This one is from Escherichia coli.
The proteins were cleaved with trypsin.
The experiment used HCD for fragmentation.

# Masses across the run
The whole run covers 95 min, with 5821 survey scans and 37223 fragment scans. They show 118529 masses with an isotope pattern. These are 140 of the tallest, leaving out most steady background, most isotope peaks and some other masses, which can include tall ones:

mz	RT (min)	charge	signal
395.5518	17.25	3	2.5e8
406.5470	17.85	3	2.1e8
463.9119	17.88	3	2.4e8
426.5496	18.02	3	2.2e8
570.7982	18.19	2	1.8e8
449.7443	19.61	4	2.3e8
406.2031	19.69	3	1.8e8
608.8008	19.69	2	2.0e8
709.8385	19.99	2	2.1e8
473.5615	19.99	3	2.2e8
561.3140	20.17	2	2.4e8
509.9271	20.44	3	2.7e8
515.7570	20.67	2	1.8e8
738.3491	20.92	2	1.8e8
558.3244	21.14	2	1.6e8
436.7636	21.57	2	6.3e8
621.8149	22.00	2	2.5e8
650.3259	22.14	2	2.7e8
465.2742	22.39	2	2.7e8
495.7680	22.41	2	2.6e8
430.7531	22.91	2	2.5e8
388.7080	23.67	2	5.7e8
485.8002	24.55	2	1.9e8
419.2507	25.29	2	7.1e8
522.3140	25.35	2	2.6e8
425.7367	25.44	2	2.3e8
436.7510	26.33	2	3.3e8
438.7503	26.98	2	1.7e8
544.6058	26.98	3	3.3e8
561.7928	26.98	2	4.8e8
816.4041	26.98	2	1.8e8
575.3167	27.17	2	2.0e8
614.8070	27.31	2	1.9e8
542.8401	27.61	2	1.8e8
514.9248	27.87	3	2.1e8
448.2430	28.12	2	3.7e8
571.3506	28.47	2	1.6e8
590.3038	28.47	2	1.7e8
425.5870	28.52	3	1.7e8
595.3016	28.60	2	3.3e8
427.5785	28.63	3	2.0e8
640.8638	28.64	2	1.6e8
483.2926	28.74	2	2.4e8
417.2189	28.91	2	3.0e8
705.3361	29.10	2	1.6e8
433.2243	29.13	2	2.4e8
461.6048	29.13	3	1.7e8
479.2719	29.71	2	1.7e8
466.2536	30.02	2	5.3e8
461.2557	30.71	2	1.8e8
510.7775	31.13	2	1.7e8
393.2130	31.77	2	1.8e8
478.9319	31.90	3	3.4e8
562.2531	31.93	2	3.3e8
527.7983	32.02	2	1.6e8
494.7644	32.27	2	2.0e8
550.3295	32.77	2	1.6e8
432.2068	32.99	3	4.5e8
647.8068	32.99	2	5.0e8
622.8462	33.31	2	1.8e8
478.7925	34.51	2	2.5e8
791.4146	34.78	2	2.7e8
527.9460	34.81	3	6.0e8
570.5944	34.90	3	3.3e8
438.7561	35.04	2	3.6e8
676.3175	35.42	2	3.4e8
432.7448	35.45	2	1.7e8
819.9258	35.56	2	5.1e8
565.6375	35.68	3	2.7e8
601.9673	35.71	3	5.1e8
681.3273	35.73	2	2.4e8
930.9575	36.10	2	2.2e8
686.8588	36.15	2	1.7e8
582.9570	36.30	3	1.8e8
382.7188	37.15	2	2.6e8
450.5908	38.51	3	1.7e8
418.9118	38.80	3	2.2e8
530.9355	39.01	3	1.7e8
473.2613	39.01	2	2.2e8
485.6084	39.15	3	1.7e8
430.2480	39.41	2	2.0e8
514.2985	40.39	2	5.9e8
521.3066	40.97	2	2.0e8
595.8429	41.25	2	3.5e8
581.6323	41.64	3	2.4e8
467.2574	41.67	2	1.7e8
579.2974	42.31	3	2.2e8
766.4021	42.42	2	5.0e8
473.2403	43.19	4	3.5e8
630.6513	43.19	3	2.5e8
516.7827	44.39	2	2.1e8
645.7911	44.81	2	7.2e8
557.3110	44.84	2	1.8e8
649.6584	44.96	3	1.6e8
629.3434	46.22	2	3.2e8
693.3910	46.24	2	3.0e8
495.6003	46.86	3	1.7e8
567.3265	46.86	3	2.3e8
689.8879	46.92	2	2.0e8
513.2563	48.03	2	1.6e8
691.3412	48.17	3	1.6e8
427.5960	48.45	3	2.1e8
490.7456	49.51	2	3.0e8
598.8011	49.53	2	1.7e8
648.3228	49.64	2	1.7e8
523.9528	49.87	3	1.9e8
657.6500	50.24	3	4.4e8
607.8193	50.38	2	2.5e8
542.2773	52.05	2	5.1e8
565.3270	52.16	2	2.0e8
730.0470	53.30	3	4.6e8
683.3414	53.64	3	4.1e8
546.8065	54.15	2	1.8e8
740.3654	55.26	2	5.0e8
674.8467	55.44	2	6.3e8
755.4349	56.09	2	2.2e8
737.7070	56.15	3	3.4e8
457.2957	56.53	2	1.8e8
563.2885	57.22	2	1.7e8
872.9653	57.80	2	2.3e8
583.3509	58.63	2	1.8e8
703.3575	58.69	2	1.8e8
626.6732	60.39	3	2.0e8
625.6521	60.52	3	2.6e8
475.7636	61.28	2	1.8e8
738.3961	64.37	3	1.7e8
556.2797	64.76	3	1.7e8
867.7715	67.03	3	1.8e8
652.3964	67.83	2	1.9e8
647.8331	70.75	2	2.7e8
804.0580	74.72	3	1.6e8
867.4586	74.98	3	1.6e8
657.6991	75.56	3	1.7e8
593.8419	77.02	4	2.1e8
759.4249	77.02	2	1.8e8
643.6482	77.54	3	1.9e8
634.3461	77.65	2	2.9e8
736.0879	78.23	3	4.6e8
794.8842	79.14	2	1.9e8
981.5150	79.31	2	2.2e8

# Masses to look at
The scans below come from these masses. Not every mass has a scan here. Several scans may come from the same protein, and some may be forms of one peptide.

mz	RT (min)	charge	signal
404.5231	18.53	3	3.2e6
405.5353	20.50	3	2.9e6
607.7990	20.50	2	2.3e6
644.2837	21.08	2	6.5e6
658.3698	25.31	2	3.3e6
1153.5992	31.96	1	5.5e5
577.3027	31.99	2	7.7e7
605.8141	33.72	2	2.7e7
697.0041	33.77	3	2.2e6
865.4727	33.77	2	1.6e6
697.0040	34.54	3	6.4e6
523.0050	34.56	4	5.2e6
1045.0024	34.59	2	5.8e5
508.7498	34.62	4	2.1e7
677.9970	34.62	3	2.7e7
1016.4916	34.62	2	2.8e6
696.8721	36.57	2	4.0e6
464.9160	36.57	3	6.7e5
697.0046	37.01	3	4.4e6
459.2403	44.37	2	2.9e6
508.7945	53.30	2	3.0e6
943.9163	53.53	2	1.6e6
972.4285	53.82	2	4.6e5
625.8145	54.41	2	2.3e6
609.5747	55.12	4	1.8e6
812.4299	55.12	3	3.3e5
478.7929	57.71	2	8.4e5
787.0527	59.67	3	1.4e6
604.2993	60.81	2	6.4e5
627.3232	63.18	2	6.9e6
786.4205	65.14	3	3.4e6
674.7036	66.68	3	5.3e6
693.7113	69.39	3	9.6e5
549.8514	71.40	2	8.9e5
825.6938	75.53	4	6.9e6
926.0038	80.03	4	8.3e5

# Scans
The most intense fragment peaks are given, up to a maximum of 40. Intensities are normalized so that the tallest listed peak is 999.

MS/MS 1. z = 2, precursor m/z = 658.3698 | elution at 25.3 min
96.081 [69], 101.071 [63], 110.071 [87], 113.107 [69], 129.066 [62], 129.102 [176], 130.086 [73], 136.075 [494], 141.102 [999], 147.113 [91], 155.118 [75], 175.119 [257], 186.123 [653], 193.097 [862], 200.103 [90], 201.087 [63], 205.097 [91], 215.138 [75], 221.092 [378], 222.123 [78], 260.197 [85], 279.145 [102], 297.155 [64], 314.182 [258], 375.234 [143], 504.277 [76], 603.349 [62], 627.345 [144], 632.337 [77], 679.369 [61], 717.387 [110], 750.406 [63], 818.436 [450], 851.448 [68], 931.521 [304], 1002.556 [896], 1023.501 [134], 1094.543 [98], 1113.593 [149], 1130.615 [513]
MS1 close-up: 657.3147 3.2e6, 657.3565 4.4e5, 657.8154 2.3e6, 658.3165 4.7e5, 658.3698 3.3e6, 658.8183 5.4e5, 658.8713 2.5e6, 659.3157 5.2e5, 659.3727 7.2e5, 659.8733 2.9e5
Plausible peptides: {"[+57.0215]-KQAITNVESIR": "65%", "K[+57.0215]QAITNVESIR": "25%"}
The peaks do not settle the modification site.
Source protein: Anaerobic glycerol-3-phosphate dehydrogenase subunit C (glpC, P0A997)
Ion assignments under the best match: 101.071 Q immonium, 175.119 y1, 186.123 b1, 200.103 internal QA, 215.138 internal IT, 297.155 b2-NH3, 314.182 b2, 375.234 y3, 504.277 y4, 603.349 y5, 717.387 y6, 818.436 y7, 931.521 y8, 1002.556 y9, 1113.593 y10-NH3, 1130.615 y10

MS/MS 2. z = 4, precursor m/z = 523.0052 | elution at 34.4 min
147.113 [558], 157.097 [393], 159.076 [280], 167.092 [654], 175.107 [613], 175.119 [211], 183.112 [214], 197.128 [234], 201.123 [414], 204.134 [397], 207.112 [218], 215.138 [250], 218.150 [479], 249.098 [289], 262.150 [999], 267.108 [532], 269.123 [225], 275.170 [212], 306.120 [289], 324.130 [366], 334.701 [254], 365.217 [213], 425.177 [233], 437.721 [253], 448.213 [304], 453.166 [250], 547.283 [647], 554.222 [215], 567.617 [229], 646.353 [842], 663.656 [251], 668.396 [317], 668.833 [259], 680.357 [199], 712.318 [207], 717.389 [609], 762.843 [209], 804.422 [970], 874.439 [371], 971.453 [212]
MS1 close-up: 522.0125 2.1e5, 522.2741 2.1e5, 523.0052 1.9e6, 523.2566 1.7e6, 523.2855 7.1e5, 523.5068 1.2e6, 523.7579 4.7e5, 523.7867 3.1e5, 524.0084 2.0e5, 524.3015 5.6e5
Plausible peptides: {"TTGEHEVSFQVH[+57.0215]SEVFAK": "35%"}
Source protein: Large ribosomal subunit protein bL9 (rplI, P0A7R3), if the peptide is right
Ion assignments: 147.113 y1, 175.107 a2, 183.112 y3++, 201.123 y2-NH3, 218.150 y2, 306.120 internal GEH-H2O, 324.130 internal GEH, 365.217 y3, 425.177 internal TGEH, 437.721 y7++, 567.617 y14+++, 680.357 y6, 874.439 y7

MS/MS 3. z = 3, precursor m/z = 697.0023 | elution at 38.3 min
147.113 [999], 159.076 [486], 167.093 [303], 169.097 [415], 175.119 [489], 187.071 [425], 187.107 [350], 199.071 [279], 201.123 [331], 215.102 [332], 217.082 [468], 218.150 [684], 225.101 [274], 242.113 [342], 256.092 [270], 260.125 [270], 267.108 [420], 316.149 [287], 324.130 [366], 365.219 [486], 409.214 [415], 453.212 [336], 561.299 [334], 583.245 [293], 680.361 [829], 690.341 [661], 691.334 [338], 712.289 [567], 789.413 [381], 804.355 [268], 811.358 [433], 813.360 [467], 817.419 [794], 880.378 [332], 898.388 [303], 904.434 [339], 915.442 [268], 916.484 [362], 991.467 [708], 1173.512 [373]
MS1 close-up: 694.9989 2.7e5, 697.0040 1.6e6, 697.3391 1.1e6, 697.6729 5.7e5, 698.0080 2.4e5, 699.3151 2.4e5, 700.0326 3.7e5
Plausible peptides: {"[+57.0215]-TTGEHEVSFQVHSEVFAK": "85%"}
Source protein: Large ribosomal subunit protein bL9 (rplI, P0A7R3)
Ion assignments: 147.113 y1, 159.076 b1, 169.097 internal VS-H2O, 187.071 internal GE, 187.107 internal VS, 199.071 internal SE-H2O, 201.123 y2-NH3, 217.082 internal SE, 218.150 y2, 242.113 b2-H2O, 260.125 b2, 267.108 internal EH, 316.149 internal EVS, 324.130 internal GEH, 365.219 y3, 409.214 y7++, 453.212 internal HEVS, 583.245 b5, 680.361 y6, 691.334 precursor-NH3+++, 712.289 b6, 804.355 b14-H2O++, 811.358 b7, 813.360 b14++, 817.419 y7, 880.378 b8-H2O, 898.388 b8, 915.442 y16++, 916.484 y8, 1173.512 b10

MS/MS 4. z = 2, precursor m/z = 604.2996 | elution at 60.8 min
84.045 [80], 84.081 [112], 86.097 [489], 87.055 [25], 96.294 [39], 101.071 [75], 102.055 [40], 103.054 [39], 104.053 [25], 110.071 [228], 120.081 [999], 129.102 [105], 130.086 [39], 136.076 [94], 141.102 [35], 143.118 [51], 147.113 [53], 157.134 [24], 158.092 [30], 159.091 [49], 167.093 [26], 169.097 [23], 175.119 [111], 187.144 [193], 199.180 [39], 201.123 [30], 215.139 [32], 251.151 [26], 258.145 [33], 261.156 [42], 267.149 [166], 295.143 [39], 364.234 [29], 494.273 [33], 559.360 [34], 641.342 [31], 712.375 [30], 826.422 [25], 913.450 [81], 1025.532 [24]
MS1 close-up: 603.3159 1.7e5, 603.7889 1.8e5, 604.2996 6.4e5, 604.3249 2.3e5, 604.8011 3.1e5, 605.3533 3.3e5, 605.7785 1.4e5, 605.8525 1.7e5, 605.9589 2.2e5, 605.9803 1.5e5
Plausible peptides: {"FFSNAFTFAR": "99%"}
Source protein: tRNA 5-methylaminomethyl-2-thiouridine biosynthesis bifunctional protein MnmC (mnmC, P77182)
Ion assignments: 87.055 N immonium, 120.081 F immonium, 158.092 y1-NH3, 175.119 y1, 267.149 a2, 295.143 b2, 494.273 y4, 641.342 y5, 712.375 y6, 826.422 y7, 913.450 y8

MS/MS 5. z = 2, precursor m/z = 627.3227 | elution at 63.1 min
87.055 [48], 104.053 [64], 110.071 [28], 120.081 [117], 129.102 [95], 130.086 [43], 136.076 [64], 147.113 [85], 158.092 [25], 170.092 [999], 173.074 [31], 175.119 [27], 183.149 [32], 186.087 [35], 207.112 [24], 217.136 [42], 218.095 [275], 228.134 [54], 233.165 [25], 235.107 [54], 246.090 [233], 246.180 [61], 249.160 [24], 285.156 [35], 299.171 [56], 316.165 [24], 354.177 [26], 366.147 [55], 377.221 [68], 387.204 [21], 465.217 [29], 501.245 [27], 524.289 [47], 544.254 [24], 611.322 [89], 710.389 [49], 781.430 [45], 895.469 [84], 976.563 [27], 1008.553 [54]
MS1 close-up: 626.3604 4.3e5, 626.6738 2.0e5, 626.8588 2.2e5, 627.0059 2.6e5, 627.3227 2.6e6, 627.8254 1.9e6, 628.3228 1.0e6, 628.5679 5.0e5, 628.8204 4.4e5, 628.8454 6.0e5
Plausible peptides: {"[+57.0215]-GMINAVSFMVK": "70%"}
Source protein: Large ribosomal subunit protein uL30 (rpmD, P0AG53), if the peptide is right
Ion assignments: 87.055 a1, 104.053 M immonium, 120.081 F immonium, 129.102 y1-H2O, 130.086 y1-NH3, 147.113 y1, 158.092 internal NA-CO, 186.087 internal NA, 207.112 internal SF-CO, 218.095 a2, 228.134 internal IN, 235.107 internal SF, 246.090 b2, 246.180 y2, 285.156 internal NAV, 299.171 internal INA, 366.147 internal SFM, 377.221 y3, 465.217 internal VSFM, 524.289 y4, 544.254 b5, 611.322 y5, 710.389 y6, 781.430 y7, 895.469 y8, 1008.553 y9

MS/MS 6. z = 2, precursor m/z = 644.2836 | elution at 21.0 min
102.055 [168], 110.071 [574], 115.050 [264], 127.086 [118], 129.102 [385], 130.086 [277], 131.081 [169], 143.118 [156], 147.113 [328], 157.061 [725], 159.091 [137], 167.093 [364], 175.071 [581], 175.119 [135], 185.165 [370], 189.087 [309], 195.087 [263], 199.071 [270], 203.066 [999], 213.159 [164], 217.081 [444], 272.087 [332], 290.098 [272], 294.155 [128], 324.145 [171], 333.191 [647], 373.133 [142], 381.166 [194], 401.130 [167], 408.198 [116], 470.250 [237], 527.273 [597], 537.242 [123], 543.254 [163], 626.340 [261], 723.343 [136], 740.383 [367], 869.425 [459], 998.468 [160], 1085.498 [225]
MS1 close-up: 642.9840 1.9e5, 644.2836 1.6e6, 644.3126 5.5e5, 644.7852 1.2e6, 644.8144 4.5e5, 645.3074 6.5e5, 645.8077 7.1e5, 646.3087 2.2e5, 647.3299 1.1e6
Plausible peptides: {"SDSEENVGHWK": "99%"}
Source protein: Probable deoxycholate-binding periplasmic protein YgiS (ygiS, Q46863)
Ion assignments: 102.055 E immonium, 110.071 H immonium, 129.102 y1-H2O, 130.086 y1-NH3, 147.113 y1, 159.091 W immonium, 167.093 internal GH-CO, 175.071 a2, 189.087 internal SE-CO, 195.087 internal GH, 199.071 internal SE-H2O, 203.066 b2, 217.081 internal SE, 272.087 b3-H2O, 290.098 b3, 294.155 internal VGH, 324.145 internal HW, 333.191 y2, 373.133 internal EEN, 381.166 internal GHW, 401.130 b4-H2O, 408.198 internal NVGH, 470.250 y3, 527.273 y4, 543.254 y9++, 626.340 y5, 740.383 y6, 869.425 y7, 998.468 y8, 1085.498 y9

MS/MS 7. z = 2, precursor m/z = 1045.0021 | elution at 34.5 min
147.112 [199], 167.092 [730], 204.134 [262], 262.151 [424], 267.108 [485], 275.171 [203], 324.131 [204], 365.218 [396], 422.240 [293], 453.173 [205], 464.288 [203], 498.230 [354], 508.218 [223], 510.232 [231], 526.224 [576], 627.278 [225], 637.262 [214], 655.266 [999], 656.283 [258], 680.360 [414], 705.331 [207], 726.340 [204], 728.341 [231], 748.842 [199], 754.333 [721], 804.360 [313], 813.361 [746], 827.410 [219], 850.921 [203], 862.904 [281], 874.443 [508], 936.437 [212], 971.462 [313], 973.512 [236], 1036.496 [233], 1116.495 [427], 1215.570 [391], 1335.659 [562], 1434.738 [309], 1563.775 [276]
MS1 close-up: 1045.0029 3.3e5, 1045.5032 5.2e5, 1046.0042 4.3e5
The same neutral mass as scan 3, in a different charge state, but 4 min earlier. A modification may sit on another residue here, which would move the fragments between the two sites. The peaks in common include scan 3's b14++, y1, y3 and y6.
Plausible peptides: {"TTGEHEVSFQVH[+57.0215]SEVFAK": "90%"}
Source protein: Large ribosomal subunit protein bL9 (rplI, P0A7R3)
Ion assignments: 147.112 y1, 267.108 internal EH, 324.131 internal GEH, 365.218 y3, 453.173 internal GEHE, 464.288 y4, 498.230 a5, 508.218 b5-H2O, 510.232 internal VH[+57.0215]SE, 526.224 b5, 637.262 b6-H2O, 655.266 b6, 680.360 y6, 705.331 b12++, 726.340 a7, 748.842 b13++, 754.333 b7, 804.360 b14-H2O++, 813.361 b14++, 850.921 y14++, 862.904 b15++, 874.443 y7, 936.437 b16++, 973.512 y8, 1036.496 precursor-NH3++, 1116.495 b10, 1215.570 b11, 1335.659 y11, 1434.738 y12, 1563.775 y13

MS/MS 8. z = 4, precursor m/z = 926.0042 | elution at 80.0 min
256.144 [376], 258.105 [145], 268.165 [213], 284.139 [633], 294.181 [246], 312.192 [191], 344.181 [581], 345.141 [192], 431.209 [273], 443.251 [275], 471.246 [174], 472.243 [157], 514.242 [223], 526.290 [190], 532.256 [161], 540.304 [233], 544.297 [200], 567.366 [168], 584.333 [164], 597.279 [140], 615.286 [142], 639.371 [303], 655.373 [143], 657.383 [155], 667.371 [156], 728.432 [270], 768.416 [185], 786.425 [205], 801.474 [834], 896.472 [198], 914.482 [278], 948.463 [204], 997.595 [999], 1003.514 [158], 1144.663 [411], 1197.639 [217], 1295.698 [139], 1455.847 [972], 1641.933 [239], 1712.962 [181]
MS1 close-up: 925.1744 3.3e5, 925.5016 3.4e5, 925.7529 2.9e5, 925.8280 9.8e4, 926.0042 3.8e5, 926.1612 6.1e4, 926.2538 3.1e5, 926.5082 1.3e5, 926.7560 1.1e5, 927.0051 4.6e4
Plausible peptides: {"TLEVTLEQPVPWFTTMLAWPTLFPVPHHVIAK via the M+2 peak": "90%"}
Source protein: Probable deoxycholate-binding periplasmic protein YgiS (ygiS, Q46863)
Ion assignments: 256.144 internal PW-CO, 284.139 internal PW, 294.181 internal PVP, 312.192 internal PTL, 344.181 b3, 431.209 internal PWF, 443.251 b4, 471.246 internal VPHH, 472.243 internal TLEQ, 526.290 b5-H2O, 532.256 internal PWFT, 544.297 b5, 567.366 y5, 584.333 internal PHHVI, 639.371 b6-H2O, 655.373 internal PHHVIA, 657.383 b6, 667.371 internal PVPHHV, 728.432 y13++, 768.416 b7-H2O, 786.425 b7, 801.474 y7, 896.472 b8-H2O, 914.482 b8, 997.595 y9, 1144.663 y10, 1455.847 y13, 1641.933 y14, 1712.962 y15

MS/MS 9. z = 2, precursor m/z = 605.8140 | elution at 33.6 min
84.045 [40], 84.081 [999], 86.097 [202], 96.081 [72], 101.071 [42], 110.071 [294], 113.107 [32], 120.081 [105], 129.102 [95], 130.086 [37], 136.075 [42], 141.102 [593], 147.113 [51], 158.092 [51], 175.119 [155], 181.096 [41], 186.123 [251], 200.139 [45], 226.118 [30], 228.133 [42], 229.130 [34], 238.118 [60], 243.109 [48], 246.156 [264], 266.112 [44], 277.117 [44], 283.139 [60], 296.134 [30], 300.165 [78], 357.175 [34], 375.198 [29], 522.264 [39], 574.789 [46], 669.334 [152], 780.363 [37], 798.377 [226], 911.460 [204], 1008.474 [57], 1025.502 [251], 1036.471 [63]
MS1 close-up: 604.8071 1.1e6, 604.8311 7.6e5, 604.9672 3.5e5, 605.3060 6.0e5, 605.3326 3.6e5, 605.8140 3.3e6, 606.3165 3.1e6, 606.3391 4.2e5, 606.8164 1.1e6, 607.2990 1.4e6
Plausible peptides: {"[+57.0215]-KNIEFFEAR": "80%", "K[+57.0215]NIEFFEAR": "10%"}
The peaks do not settle the modification site.
Source protein: Large ribosomal subunit protein bL9 (rplI, P0A7R3)
Ion assignments under the best match: 84.045 E-H2O immonium, 84.081 K-NH3 immonium, 86.097 L/I immonium, 120.081 F immonium, 158.092 y1-NH3, 175.119 y1, 186.123 b1, 200.139 internal NI-CO, 228.133 internal NI, 229.130 y2-NH3, 246.156 y2, 277.117 internal EF, 283.139 b2-NH3, 300.165 b2, 357.175 internal NIE, 375.198 y3, 522.264 y4, 669.334 y5, 780.363 y6-H2O, 798.377 y6, 911.460 y7, 1008.474 y8-NH3, 1025.502 y8

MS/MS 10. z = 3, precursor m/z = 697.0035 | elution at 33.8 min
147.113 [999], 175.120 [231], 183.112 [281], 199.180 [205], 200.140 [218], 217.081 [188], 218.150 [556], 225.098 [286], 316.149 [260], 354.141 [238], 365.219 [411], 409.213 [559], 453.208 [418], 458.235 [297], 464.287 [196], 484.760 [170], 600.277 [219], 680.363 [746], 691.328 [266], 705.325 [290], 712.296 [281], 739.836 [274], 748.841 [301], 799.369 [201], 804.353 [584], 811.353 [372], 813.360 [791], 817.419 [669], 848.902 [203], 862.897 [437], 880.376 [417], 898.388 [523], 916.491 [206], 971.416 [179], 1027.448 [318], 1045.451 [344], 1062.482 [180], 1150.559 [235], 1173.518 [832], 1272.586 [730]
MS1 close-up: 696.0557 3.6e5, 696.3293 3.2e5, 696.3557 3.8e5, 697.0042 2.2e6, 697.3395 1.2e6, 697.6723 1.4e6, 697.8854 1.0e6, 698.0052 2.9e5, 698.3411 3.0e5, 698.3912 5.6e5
Plausible peptides: {"TTGEH[+57.0215]EVSFQVHSEVFAK": "45%", "[+57.0215]-TTGEHEVSFQVHSEVFAK": "15%", "TTGE[+57.0215]HEVSFQVHSEVFAK": "5%", "TTGEHE[+57.0215]VSFQVHSEVFAK": "5%"}
The peaks do not settle the modification site.
Source protein: Large ribosomal subunit protein bL9 (rplI, P0A7R3), if the peptide is right
Ion assignments under the best match: 147.113 y1, 183.112 y3++, 200.140 y2-H2O, 217.081 internal SE, 218.150 y2, 225.098 internal HS, 316.149 internal EVS, 354.141 internal HSE, 365.219 y3, 409.213 y7++, 453.208 internal VHSE, 464.287 y4, 680.363 y6, 691.328 precursor-NH3+++, 705.325 b12++, 712.296 b6, 739.836 b13-H2O++, 748.841 b13++, 804.353 b14-H2O++, 811.353 b7, 813.360 b14++, 817.419 y7, 862.897 b15++, 880.376 b8-H2O, 898.388 b8, 916.491 y8, 1027.448 b9-H2O, 1045.451 b9, 1173.518 b10, 1272.586 b11

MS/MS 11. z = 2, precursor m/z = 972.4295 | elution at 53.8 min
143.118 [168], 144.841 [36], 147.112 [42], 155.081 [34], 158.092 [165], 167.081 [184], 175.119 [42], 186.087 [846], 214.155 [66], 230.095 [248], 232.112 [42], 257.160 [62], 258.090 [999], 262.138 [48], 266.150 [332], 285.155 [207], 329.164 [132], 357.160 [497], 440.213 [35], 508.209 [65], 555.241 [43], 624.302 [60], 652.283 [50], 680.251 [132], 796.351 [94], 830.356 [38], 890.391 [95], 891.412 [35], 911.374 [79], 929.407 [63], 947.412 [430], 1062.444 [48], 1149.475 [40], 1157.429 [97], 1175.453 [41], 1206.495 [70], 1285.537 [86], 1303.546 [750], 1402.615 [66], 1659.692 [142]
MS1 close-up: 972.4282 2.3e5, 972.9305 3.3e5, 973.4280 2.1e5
Plausible peptides: {"[+57.0215]-AGVPC[+57.0215]VPGSDGPLGDDMDK": "70%"}
Source protein: Biotin carboxylase (accC, Q8X9B6), if the peptide is right
Ion assignments: 147.112 y1, 155.081 internal PG, 158.092 a2, 186.087 b2, 230.095 internal PC[+57.0215]-CO, 257.160 a3, 258.090 internal PC[+57.0215], 262.138 y2, 285.155 b3, 357.160 internal VPC[+57.0215], 508.209 y4, 652.283 y13++, 680.251 y6, 830.356 y16++, 890.391 y8, 929.407 y9-H2O, 947.412 y9, 1062.444 y10, 1149.475 y11, 1206.495 y12, 1285.537 y13-H2O, 1303.546 y13, 1402.615 y14, 1659.692 y16

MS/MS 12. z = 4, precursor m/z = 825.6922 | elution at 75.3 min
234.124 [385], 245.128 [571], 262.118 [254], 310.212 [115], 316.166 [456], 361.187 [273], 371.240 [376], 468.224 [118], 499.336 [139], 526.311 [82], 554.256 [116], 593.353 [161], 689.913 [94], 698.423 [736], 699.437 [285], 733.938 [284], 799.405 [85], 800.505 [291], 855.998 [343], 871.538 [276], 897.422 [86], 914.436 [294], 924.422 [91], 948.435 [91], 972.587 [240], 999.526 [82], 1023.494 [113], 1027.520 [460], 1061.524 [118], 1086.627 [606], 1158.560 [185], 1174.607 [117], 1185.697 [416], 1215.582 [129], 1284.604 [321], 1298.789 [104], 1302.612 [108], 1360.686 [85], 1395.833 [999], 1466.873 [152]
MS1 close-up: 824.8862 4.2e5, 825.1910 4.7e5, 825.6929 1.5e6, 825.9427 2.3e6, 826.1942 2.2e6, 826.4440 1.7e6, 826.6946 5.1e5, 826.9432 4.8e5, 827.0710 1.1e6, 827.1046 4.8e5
Plausible peptides: {"NFVLSHTDLMGSVSTPFAPIVNTATSLKPVR": "99%"}
Source protein: Anaerobic glycerol-3-phosphate dehydrogenase subunit C (glpC, P0A997)
Ion assignments: 234.124 a2, 245.128 internal PF, 262.118 b2, 310.212 internal PIV, 316.166 internal PFA, 361.187 b3, 371.240 y3, 499.336 y4, 593.353 y11++, 689.913 y13-NH3++, 698.423 y13++, 733.938 y14++, 799.405 b7, 800.505 y7, 855.998 y16++, 871.538 y8, 914.436 b8, 972.587 y9, 999.526 a9, 1027.520 b9, 1086.627 y10, 1158.560 b10, 1185.697 y11, 1215.582 b11, 1284.604 b12-H2O, 1298.789 y12, 1302.612 b12, 1395.833 y13, 1466.873 y14

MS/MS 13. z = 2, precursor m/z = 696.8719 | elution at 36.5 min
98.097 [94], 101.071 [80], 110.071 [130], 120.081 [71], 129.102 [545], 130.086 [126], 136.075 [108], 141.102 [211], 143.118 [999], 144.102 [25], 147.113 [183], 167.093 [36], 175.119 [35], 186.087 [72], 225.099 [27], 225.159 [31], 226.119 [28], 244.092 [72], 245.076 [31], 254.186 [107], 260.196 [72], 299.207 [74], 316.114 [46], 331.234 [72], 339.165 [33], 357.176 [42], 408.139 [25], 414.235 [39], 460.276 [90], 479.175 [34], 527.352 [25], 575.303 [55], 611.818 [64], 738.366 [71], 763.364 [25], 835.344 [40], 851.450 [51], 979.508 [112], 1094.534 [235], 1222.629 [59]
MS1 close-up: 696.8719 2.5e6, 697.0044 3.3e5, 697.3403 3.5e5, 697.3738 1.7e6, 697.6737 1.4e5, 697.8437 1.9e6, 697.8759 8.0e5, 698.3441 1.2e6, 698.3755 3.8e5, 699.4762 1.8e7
Plausible peptides: {"[+57.0215]-LKDGALYDEALK": "90%"}
Source protein: Anaerobic glycerol-3-phosphate dehydrogenase subunit C (glpC, P0A997)
Ion assignments: 129.102 y1-H2O, 130.086 y1-NH3, 136.075 Y immonium, 143.118 a1, 147.113 y1, 244.092 internal DGA, 245.076 internal DE, 260.196 y2, 299.207 b2, 316.114 internal DEA, 331.234 y3, 357.176 internal DGAL, 408.139 internal YDE, 414.235 b3, 460.276 y4, 479.175 internal YDEA, 575.303 y5, 611.818 y11++, 738.366 y6, 851.450 y7, 979.508 y9, 1094.534 y10, 1222.629 y11

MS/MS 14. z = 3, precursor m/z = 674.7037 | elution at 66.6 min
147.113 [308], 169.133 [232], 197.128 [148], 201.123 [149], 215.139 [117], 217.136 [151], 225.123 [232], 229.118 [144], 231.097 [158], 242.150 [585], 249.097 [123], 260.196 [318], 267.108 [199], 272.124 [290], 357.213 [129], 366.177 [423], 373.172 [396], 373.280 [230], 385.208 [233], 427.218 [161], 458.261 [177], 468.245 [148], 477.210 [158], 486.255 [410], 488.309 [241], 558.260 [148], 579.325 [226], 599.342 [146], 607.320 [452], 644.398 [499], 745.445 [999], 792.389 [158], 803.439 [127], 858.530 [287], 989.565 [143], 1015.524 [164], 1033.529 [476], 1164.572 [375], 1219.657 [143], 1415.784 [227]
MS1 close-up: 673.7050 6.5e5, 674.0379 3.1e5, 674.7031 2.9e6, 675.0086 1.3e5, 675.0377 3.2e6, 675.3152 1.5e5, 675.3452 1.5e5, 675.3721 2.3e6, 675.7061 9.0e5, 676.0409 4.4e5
Plausible peptides: {"IQVEHPVTEMITGVDLIK": "99%"}
Source protein: Biotin carboxylase (accC, Q8X9B6)
Ion assignments: 147.113 y1, 169.133 internal PV-CO, 197.128 internal PV, 201.123 internal VT, 215.139 internal IT, 225.123 b2-NH3, 229.118 internal VE, 231.097 internal TE, 242.150 b2, 249.097 internal EH-H2O, 260.196 y2, 267.108 internal EH, 272.124 internal GVD, 366.177 internal VEH, 373.172 internal TGVD, 373.280 y3, 385.208 internal GVDL, 427.218 internal PVTE, 488.309 y4, 558.260 internal PVTEM, 579.325 a5, 607.320 b5, 644.398 y6, 745.445 y7, 803.439 b7, 858.530 y8, 989.565 y9, 1015.524 b9-H2O, 1033.529 b9, 1164.572 b10, 1219.657 y11, 1415.784 y13

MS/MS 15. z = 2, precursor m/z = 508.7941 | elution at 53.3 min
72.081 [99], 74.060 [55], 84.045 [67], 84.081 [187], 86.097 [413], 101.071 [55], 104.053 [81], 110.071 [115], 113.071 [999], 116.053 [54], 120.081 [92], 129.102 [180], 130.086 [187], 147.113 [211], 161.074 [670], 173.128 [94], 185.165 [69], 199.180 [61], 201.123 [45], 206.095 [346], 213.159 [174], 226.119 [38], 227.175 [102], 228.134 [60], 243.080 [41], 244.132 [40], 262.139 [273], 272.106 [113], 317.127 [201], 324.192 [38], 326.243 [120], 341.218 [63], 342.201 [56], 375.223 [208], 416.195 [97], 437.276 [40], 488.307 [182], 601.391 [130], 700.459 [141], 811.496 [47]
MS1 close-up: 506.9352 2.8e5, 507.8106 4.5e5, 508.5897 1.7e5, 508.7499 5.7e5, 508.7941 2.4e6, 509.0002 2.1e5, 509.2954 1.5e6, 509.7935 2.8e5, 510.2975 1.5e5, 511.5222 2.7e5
Plausible peptides: {"[+57.0215]-MQVILLDK": "75%"}
Source protein: Large ribosomal subunit protein bL9 (rplI, P0A7R3), if the peptide is right
Ion assignments: 72.081 V immonium, 84.045 Q-NH3 immonium, 84.081 K-NH3 immonium, 86.097 L/I immonium, 101.071 Q immonium, 104.053 M immonium, 129.102 y1-H2O, 130.086 y1-NH3, 147.113 y1, 161.074 a1, 185.165 internal VI-CO, 199.180 internal IL-CO, 213.159 internal VI, 227.175 internal IL, 228.134 internal QV, 244.132 y2-H2O, 262.139 y2, 317.127 b2, 326.243 internal VIL, 341.218 internal QVI, 342.201 internal LLD, 375.223 y3, 416.195 b3, 488.307 y4, 601.391 y5, 700.459 y6, 811.496 y7-NH3

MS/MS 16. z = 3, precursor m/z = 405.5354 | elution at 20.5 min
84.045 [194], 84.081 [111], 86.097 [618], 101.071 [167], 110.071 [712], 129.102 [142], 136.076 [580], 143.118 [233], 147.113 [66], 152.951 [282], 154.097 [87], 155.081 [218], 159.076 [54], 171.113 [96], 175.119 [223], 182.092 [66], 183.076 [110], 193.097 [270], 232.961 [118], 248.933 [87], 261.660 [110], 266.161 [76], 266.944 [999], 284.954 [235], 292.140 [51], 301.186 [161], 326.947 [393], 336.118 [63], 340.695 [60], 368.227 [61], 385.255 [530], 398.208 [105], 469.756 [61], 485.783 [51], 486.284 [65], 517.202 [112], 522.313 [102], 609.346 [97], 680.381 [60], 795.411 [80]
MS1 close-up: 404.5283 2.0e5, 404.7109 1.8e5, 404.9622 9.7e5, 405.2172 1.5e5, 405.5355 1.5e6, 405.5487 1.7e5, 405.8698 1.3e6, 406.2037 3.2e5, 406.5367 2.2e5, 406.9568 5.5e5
Plausible peptides: {"QAGYDASHPLR": "99%"}
Source protein: Probable deoxycholate-binding periplasmic protein YgiS (ygiS, Q46863)
Ion assignments: 84.045 Q-NH3 immonium, 86.097 L/I immonium, 101.071 a1, 110.071 H immonium, 136.076 Y immonium, 159.076 internal AS, 175.119 y1, 182.092 b2-H2O, 183.076 b2-NH3, 261.660 y4++, 336.118 internal GYD, 340.695 y6++, 368.227 y3-NH3, 385.255 y3, 398.208 y7++, 517.202 b5-H2O, 522.313 y4, 609.346 y5, 680.381 y6, 795.411 y7

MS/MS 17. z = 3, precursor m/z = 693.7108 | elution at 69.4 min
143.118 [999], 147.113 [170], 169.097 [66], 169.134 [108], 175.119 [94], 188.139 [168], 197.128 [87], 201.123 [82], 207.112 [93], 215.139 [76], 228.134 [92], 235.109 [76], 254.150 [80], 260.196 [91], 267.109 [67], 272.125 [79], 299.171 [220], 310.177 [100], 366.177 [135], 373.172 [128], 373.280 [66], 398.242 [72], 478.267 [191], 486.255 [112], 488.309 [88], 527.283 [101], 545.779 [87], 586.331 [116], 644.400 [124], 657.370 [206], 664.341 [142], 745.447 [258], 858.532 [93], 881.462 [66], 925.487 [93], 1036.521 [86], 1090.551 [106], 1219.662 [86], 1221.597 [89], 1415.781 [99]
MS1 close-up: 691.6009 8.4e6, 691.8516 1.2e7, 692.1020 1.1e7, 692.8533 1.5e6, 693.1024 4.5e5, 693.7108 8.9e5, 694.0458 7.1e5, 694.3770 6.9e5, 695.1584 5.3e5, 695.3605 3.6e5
Against scan 14, the neutral mass is about 57.02 Da heavier. Shared peaks include scan 14's y2, y3, y4, y6, y7, y8, y11 and y13. Moved by the same mass: scan 14's b2 to 299.171, b5 to 664.341, b9 to 1090.551, b10 to 1221.597.
Plausible peptides: {"[+57.0215]-IQVEHPVTEMITGVDLIK": "75%"}
Source protein: Biotin carboxylase (accC, Q8X9B6), if the peptide is right
Ion assignments: 143.118 a1, 147.113 y1, 169.134 internal PV-CO, 197.128 internal PV, 201.123 internal VT, 215.139 internal IT, 228.134 internal QV, 260.196 y2, 267.109 internal EH, 272.125 internal GVD, 299.171 b2, 366.177 internal VEH, 373.172 internal TGVD, 373.280 y3, 398.242 b3, 488.309 y4, 527.283 b4, 545.779 b9++, 644.400 y6, 664.341 b5, 745.447 y7, 858.532 y8, 1090.551 b9, 1219.662 y11, 1221.597 b10, 1415.781 y13

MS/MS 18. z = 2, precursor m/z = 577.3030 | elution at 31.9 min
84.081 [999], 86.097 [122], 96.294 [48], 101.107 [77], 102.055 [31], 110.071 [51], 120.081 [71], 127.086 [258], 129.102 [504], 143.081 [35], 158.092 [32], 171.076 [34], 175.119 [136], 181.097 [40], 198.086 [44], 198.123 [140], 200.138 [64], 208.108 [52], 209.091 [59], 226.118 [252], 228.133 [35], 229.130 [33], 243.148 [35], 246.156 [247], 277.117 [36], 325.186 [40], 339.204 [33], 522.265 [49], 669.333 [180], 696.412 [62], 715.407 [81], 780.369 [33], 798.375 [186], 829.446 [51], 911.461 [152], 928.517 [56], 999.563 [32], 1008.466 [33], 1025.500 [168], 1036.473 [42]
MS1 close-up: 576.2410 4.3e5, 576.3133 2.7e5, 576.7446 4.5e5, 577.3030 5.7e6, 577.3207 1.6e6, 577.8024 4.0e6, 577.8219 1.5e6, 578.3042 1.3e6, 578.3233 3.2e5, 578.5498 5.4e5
Plausible peptides: {"KNIEFFEAR": "99%"}
Source protein: Large ribosomal subunit protein bL9 (rplI, P0A7R3)
Ion assignments: 84.081 K-NH3 immonium, 86.097 L/I immonium, 101.107 a1, 102.055 E immonium, 120.081 F immonium, 158.092 y1-NH3, 175.119 y1, 226.118 b2-NH3, 229.130 y2-NH3, 243.148 b2, 246.156 y2, 339.204 b3-NH3, 522.265 y4, 669.333 y5, 780.369 y6-H2O, 798.375 y6, 911.461 y7, 1025.500 y8

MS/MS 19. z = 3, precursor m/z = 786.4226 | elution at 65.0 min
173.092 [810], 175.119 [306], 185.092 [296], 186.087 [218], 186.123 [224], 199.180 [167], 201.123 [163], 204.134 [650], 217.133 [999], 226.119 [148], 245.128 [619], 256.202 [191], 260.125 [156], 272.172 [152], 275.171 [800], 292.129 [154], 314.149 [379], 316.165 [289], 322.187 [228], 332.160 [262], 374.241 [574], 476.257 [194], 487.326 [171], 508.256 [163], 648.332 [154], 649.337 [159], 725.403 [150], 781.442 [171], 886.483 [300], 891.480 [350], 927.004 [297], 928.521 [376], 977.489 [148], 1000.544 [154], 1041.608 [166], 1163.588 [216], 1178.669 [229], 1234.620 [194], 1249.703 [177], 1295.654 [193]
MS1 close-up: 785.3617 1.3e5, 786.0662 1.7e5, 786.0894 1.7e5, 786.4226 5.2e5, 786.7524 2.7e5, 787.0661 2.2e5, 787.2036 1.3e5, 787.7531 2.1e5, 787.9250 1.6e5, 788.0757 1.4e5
Plausible peptides: {"TASPFAGYLAQAHINNAAAIVAGK via the M+1 peak": "99%"}
Source protein: Probable deoxycholate-binding periplasmic protein YgiS (ygiS, Q46863)
Ion assignments: 173.092 b2, 185.092 internal SP, 186.087 internal NA, 186.123 y2-H2O, 204.134 y2, 217.133 internal PF-CO, 245.128 internal PF, 260.125 b3, 275.171 y3, 292.129 internal AGY, 314.149 internal SPF-H2O, 316.165 internal PFA, 322.187 internal AHI, 332.160 internal SPF, 374.241 y4, 487.326 y5, 649.337 internal PFAGYL, 781.442 y16++, 891.480 y18++, 927.004 y19++, 928.521 y10, 1000.544 y20++, 1041.608 y11, 1178.669 y12, 1249.703 y13

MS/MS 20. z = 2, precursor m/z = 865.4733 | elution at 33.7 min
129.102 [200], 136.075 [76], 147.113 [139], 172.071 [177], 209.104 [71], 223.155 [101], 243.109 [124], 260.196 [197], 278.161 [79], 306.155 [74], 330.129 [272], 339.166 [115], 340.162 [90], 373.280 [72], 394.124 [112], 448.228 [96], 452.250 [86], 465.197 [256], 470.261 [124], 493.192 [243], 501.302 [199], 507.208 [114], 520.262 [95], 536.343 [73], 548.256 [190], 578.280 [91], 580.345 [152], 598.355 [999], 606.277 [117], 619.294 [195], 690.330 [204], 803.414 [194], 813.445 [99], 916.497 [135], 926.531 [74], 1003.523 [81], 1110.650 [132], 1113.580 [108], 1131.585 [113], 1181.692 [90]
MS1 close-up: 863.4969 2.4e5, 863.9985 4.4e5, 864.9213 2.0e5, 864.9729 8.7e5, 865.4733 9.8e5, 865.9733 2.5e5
Plausible peptides: no confident match

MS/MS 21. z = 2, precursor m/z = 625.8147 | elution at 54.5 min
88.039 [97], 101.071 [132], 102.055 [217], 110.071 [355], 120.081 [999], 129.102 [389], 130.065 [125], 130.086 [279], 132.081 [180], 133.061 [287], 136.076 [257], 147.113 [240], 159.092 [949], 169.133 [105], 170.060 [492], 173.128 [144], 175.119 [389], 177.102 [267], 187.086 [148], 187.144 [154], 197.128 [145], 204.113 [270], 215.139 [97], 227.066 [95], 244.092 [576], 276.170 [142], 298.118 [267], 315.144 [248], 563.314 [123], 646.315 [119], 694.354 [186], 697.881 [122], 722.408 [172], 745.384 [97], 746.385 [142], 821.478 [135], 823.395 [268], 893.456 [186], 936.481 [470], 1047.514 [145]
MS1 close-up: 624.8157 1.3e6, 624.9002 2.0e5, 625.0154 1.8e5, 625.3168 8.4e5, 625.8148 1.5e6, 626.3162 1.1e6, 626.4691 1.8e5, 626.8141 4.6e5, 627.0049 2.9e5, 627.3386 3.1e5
Plausible peptides: {"WQIEMSTSLR": "99%"}
Source protein: Anaerobic glycerol-3-phosphate dehydrogenase subunit C (glpC, P0A997)
Ion assignments: 101.071 Q immonium, 102.055 E immonium, 159.092 W immonium, 175.119 y1, 298.118 b2-NH3, 315.144 b2, 563.314 y5, 694.354 y6, 823.395 y7, 936.481 y8, 1047.514 y9-NH3

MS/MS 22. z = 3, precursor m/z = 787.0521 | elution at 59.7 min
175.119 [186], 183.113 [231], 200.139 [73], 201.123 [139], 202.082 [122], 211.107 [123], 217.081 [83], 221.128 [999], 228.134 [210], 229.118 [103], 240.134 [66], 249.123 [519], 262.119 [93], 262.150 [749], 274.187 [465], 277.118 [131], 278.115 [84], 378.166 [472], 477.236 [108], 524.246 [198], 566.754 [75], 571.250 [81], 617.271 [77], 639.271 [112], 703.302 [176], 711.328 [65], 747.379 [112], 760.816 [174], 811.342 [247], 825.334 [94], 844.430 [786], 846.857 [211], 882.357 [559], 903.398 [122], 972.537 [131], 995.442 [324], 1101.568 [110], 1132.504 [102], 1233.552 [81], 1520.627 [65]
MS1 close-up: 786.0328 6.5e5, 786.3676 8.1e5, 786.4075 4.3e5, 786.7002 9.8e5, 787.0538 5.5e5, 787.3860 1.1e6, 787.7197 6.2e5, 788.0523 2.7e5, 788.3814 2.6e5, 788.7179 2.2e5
Plausible peptides: {"LNSEYYNFNLEKPPFNDVR": "90%"}
Source protein: Probable deoxycholate-binding periplasmic protein YgiS (ygiS, Q46863)
Ion assignments: 175.119 y1, 200.139 a2, 211.107 b2-NH3, 228.134 b2, 274.187 y2, 571.250 internal PPFND, 747.379 y6, 844.430 y7, 1101.568 y9

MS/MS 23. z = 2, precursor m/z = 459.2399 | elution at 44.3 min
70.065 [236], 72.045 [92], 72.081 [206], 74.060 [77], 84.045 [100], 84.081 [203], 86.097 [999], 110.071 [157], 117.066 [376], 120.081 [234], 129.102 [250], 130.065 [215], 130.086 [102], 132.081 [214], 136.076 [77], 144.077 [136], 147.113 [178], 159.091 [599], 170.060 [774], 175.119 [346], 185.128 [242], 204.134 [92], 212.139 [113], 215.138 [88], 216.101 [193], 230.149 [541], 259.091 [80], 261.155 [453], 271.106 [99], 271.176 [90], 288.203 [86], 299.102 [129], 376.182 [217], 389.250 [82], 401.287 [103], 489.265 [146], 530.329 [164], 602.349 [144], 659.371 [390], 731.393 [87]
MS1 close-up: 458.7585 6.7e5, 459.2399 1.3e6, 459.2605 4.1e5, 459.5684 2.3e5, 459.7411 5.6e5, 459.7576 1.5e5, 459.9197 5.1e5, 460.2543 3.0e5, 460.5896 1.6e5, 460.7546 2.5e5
Plausible peptides: {"WEILDGGK": "99%"}
Source protein: Probable deoxycholate-binding periplasmic protein YgiS (ygiS, Q46863)
Ion assignments: 84.045 E-H2O immonium, 84.081 K-NH3 immonium, 86.097 L/I immonium, 129.102 y1-H2O, 130.086 y1-NH3, 147.113 y1, 159.091 W immonium, 204.134 y2, 261.155 y3, 376.182 y4, 489.265 y5, 602.349 y6, 731.393 y7

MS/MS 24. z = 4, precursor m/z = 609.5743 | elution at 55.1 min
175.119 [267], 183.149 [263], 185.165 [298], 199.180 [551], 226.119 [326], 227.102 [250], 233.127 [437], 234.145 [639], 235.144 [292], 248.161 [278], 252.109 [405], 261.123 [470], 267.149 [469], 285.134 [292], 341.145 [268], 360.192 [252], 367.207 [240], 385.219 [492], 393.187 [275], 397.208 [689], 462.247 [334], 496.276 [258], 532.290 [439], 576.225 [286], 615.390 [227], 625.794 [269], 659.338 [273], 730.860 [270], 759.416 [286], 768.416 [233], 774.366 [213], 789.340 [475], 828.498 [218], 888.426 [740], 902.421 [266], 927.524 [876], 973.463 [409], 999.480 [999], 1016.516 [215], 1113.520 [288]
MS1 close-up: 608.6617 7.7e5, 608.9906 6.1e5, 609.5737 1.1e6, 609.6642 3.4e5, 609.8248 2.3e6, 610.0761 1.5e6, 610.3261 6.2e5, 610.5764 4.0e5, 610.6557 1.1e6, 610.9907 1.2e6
Plausible peptides: {"LLKPYVGGFPLHNPQDYVYSK": "99%"}
Source protein: Probable deoxycholate-binding periplasmic protein YgiS (ygiS, Q46863)
Ion assignments: 199.180 a2, 234.145 y2, 341.145 internal PQD, 360.192 internal PYV, 397.208 y3, 462.247 internal PLHN, 496.276 y4, 615.390 b5, 625.794 y10++, 659.338 y5, 730.860 y12++, 774.366 y6, 828.498 b8, 902.421 y7, 999.480 y8, 1113.520 y9

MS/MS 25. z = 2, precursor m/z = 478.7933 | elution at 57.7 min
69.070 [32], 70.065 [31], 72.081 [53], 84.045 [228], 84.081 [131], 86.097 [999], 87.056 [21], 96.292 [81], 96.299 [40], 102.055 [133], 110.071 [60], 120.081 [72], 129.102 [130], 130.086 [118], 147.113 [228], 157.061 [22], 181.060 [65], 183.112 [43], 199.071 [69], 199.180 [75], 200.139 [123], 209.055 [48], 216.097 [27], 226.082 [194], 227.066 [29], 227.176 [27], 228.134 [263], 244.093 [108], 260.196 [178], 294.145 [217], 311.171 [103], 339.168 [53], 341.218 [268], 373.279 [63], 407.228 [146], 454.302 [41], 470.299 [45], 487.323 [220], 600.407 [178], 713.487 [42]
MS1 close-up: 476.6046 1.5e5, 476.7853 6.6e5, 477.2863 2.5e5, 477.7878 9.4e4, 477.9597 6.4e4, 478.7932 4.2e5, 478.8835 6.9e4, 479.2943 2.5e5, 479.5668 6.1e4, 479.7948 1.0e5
Plausible peptides: {"NELVQILK": "99%"}
Source protein: Fructose-like permease IIC component 2 (frwC, P32672)
Ion assignments: 72.081 V immonium, 84.045 E-H2O immonium, 84.081 K-NH3 immonium, 86.097 L/I immonium, 87.056 a1, 102.055 E immonium, 129.102 y1-H2O, 130.086 y1-NH3, 147.113 y1, 199.180 internal IL-CO, 200.139 internal VQ-CO, 216.097 a2, 226.082 b2-H2O, 227.066 b2-NH3, 227.176 internal IL, 228.134 internal VQ, 244.093 b2, 260.196 y2, 339.168 b3-H2O, 341.218 internal LVQ, 373.279 y3, 454.302 internal LVQI, 600.407 y5, 713.487 y6

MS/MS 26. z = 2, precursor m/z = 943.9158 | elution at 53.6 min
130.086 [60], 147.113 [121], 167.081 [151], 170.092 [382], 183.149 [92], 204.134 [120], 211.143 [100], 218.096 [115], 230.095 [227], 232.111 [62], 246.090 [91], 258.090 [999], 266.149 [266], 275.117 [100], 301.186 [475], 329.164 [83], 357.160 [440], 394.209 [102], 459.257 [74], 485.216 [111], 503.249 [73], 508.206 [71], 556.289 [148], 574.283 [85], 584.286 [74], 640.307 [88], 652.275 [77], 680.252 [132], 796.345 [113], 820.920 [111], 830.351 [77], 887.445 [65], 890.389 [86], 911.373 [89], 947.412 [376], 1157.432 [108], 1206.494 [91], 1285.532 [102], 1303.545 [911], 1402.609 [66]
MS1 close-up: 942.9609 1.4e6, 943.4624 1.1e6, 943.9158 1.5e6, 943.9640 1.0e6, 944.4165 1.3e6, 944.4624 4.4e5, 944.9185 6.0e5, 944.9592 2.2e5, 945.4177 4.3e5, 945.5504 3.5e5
Plausible peptides: {"AGVPC[+57.0215]VPGSDGPLGDDMDK": "99%"}
Source protein: Biotin carboxylase (accC, Q8X9B6)
Ion assignments: 130.086 y1-NH3, 147.113 y1, 357.160 internal VPC[+57.0215], 485.216 b5, 508.206 y4, 556.289 a6, 584.286 b6, 652.275 y13++, 680.252 y6, 830.351 y16++, 890.389 y8, 947.412 y9, 1206.494 y12, 1285.532 y13-H2O, 1303.545 y13, 1402.609 y14

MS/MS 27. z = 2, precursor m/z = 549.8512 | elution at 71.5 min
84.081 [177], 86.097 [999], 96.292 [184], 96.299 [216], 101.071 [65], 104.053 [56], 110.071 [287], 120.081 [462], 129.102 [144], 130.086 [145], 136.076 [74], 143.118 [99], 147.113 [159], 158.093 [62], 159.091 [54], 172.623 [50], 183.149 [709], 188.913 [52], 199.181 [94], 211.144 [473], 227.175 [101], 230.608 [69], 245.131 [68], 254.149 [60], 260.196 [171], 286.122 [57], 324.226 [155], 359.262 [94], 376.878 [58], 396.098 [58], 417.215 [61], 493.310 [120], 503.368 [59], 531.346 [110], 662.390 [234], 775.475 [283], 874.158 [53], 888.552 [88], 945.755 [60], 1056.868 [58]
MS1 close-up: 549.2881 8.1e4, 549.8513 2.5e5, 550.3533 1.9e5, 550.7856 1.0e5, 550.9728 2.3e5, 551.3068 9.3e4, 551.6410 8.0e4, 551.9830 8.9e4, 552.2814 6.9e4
Plausible peptides: {"LPLLMATVLK": "99%"}
Source protein: NADPH-dependent curcumin reductase (curA, P76113)
Ion assignments: 84.081 K-NH3 immonium, 86.097 L/I immonium, 104.053 M immonium, 129.102 y1-H2O, 130.086 y1-NH3, 147.113 y1, 183.149 a2, 199.181 internal LL-CO, 211.144 b2, 227.175 internal LL, 245.131 internal LM, 260.196 y2, 324.226 b3, 359.262 y3, 417.215 internal LMAT, 493.310 y9++, 531.346 y5, 662.390 y6, 775.475 y7, 888.552 y8

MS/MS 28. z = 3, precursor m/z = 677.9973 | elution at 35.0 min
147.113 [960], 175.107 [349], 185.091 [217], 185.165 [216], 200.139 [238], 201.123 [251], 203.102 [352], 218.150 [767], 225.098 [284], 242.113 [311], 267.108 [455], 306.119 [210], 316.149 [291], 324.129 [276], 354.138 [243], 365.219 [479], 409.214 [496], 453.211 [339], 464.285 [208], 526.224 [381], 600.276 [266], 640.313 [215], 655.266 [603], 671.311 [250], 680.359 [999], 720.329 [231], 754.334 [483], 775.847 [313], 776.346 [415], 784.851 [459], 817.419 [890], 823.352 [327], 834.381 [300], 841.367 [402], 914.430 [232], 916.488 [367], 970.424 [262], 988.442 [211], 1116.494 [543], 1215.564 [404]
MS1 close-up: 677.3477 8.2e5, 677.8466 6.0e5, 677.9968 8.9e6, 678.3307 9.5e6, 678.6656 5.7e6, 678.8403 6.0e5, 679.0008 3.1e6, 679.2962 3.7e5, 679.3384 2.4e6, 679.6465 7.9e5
Relative to scan 3, this peptide measures about 57.02 Da lighter. Shared peaks include that scan's y1, y2, y3, y6, y7, y7++ and y8. Shifted by that mass: scan 3's b5 to 526.224, b6 to 655.266, b7 to 754.334, b8 to 841.367, b10 to 1116.494.
Plausible peptides: {"TTGEHEVSFQVHSEVFAK": "99%"}
Source protein: Large ribosomal subunit protein bL9 (rplI, P0A7R3)
Ion assignments: 147.113 y1, 175.107 a2, 185.091 b2-H2O, 200.139 y2-H2O, 201.123 y2-NH3, 203.102 b2, 218.150 y2, 225.098 internal HS, 242.113 b3-H2O, 267.108 internal EH, 306.119 internal GEH-H2O, 316.149 internal EVS, 324.129 internal GEH, 354.138 internal HSE, 365.219 y3, 409.214 y7++, 453.211 internal HEVS, 464.285 y4, 526.224 b5, 655.266 b6, 680.359 y6, 720.329 b13++, 754.334 b7, 775.847 b14-H2O++, 776.346 b14-H2O++ M+1, 784.851 b14++, 817.419 y7, 823.352 b8-H2O, 834.381 b15++, 841.367 b8, 916.488 y8, 970.424 b9-H2O, 988.442 b9, 1116.494 b10, 1215.564 b11

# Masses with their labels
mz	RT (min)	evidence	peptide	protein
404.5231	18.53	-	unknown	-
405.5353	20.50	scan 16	QAGYDASHPLR	ygiS
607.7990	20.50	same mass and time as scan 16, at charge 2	QAGYDASHPLR	ygiS
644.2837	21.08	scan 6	SDSEENVGHWK	ygiS
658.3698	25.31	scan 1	[+57.0215]-KQAITNVESIR (site uncertain)	glpC
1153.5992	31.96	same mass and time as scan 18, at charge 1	KNIEFFEAR	rplI
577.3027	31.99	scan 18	KNIEFFEAR	rplI
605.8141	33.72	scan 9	[+57.0215]-KNIEFFEAR (site uncertain)	rplI
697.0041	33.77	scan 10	TTGEH[+57.0215]EVSFQVHSEVFAK (only a guess)	rplI, if the peptide is right
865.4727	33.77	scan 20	unknown	-
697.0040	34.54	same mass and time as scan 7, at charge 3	TTGEHEVSFQVH[+57.0215]SEVFAK	rplI
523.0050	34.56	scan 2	TTGEHEVSFQVH[+57.0215]SEVFAK (only a guess)	rplI, if the peptide is right
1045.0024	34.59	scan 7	TTGEHEVSFQVH[+57.0215]SEVFAK	rplI
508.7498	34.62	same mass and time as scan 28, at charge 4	TTGEHEVSFQVHSEVFAK	rplI
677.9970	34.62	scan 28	TTGEHEVSFQVHSEVFAK	rplI
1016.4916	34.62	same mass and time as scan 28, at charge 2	TTGEHEVSFQVHSEVFAK	rplI
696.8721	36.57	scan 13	[+57.0215]-LKDGALYDEALK	glpC
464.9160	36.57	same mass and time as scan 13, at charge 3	[+57.0215]-LKDGALYDEALK	glpC
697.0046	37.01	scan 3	[+57.0215]-TTGEHEVSFQVHSEVFAK	rplI
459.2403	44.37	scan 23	WEILDGGK	ygiS
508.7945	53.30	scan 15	[+57.0215]-MQVILLDK (uncertain)	rplI, if the peptide is right
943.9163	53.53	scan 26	AGVPC[+57.0215]VPGSDGPLGDDMDK	accC
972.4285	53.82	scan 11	[+57.0215]-AGVPC[+57.0215]VPGSDGPLGDDMDK (uncertain)	accC, if the peptide is right
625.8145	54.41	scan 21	WQIEMSTSLR	glpC
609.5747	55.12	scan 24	LLKPYVGGFPLHNPQDYVYSK	ygiS
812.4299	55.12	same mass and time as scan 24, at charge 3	LLKPYVGGFPLHNPQDYVYSK	ygiS
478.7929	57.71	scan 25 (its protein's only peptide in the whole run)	NELVQILK	frwC (rests on one peptide)
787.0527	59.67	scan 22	LNSEYYNFNLEKPPFNDVR	ygiS
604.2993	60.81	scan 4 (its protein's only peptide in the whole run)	FFSNAFTFAR	mnmC (rests on one peptide)
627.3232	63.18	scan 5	[+57.0215]-GMINAVSFMVK (uncertain)	rpmD, if the peptide is right
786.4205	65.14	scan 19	TASPFAGYLAQAHINNAAAIVAGK via the M+1 peak	ygiS
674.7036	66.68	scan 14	IQVEHPVTEMITGVDLIK	accC
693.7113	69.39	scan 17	[+57.0215]-IQVEHPVTEMITGVDLIK (uncertain)	accC, if the peptide is right
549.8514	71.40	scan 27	LPLLMATVLK	curA
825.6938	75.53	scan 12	NFVLSHTDLMGSVSTPFAPIVNTATSLKPVR	glpC
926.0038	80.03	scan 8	TLEVTLEQPVPWFTTMLAWPTLFPVPHHVIAK via the M+2 peak	ygiS

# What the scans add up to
- Scans 1, 12, 13 and 21: 4 peptides of Anaerobic glycerol-3-phosphate dehydrogenase subunit C (glpC, P0A997). These scans cover residues 43-54, 92-122, 217-227 and 374-383 of its 396 residues.
- Scans 3, 7, 9, 18 and 28: 2 peptides of Large ribosomal subunit protein bL9 (rplI, P0A7R3). These scans cover residues 42-50 and 124-141 of its 149 residues. Scans 2, 10 and 15 may belong here too.
- Scans 6, 8, 16, 19, 22, 23 and 24: 7 peptides of Probable deoxycholate-binding periplasmic protein YgiS (ygiS, Q46863). These scans cover residues 84-91, 126-149, 164-195, 289-307, 368-378, 450-460 and 508-528 of its 535 residues.
- Scans 14 and 26: 2 peptides of Biotin carboxylase (accC, Q8X9B6). These scans cover residues 126-144 and 293-310 of its 449 residues. Scans 11 and 17 may belong here too.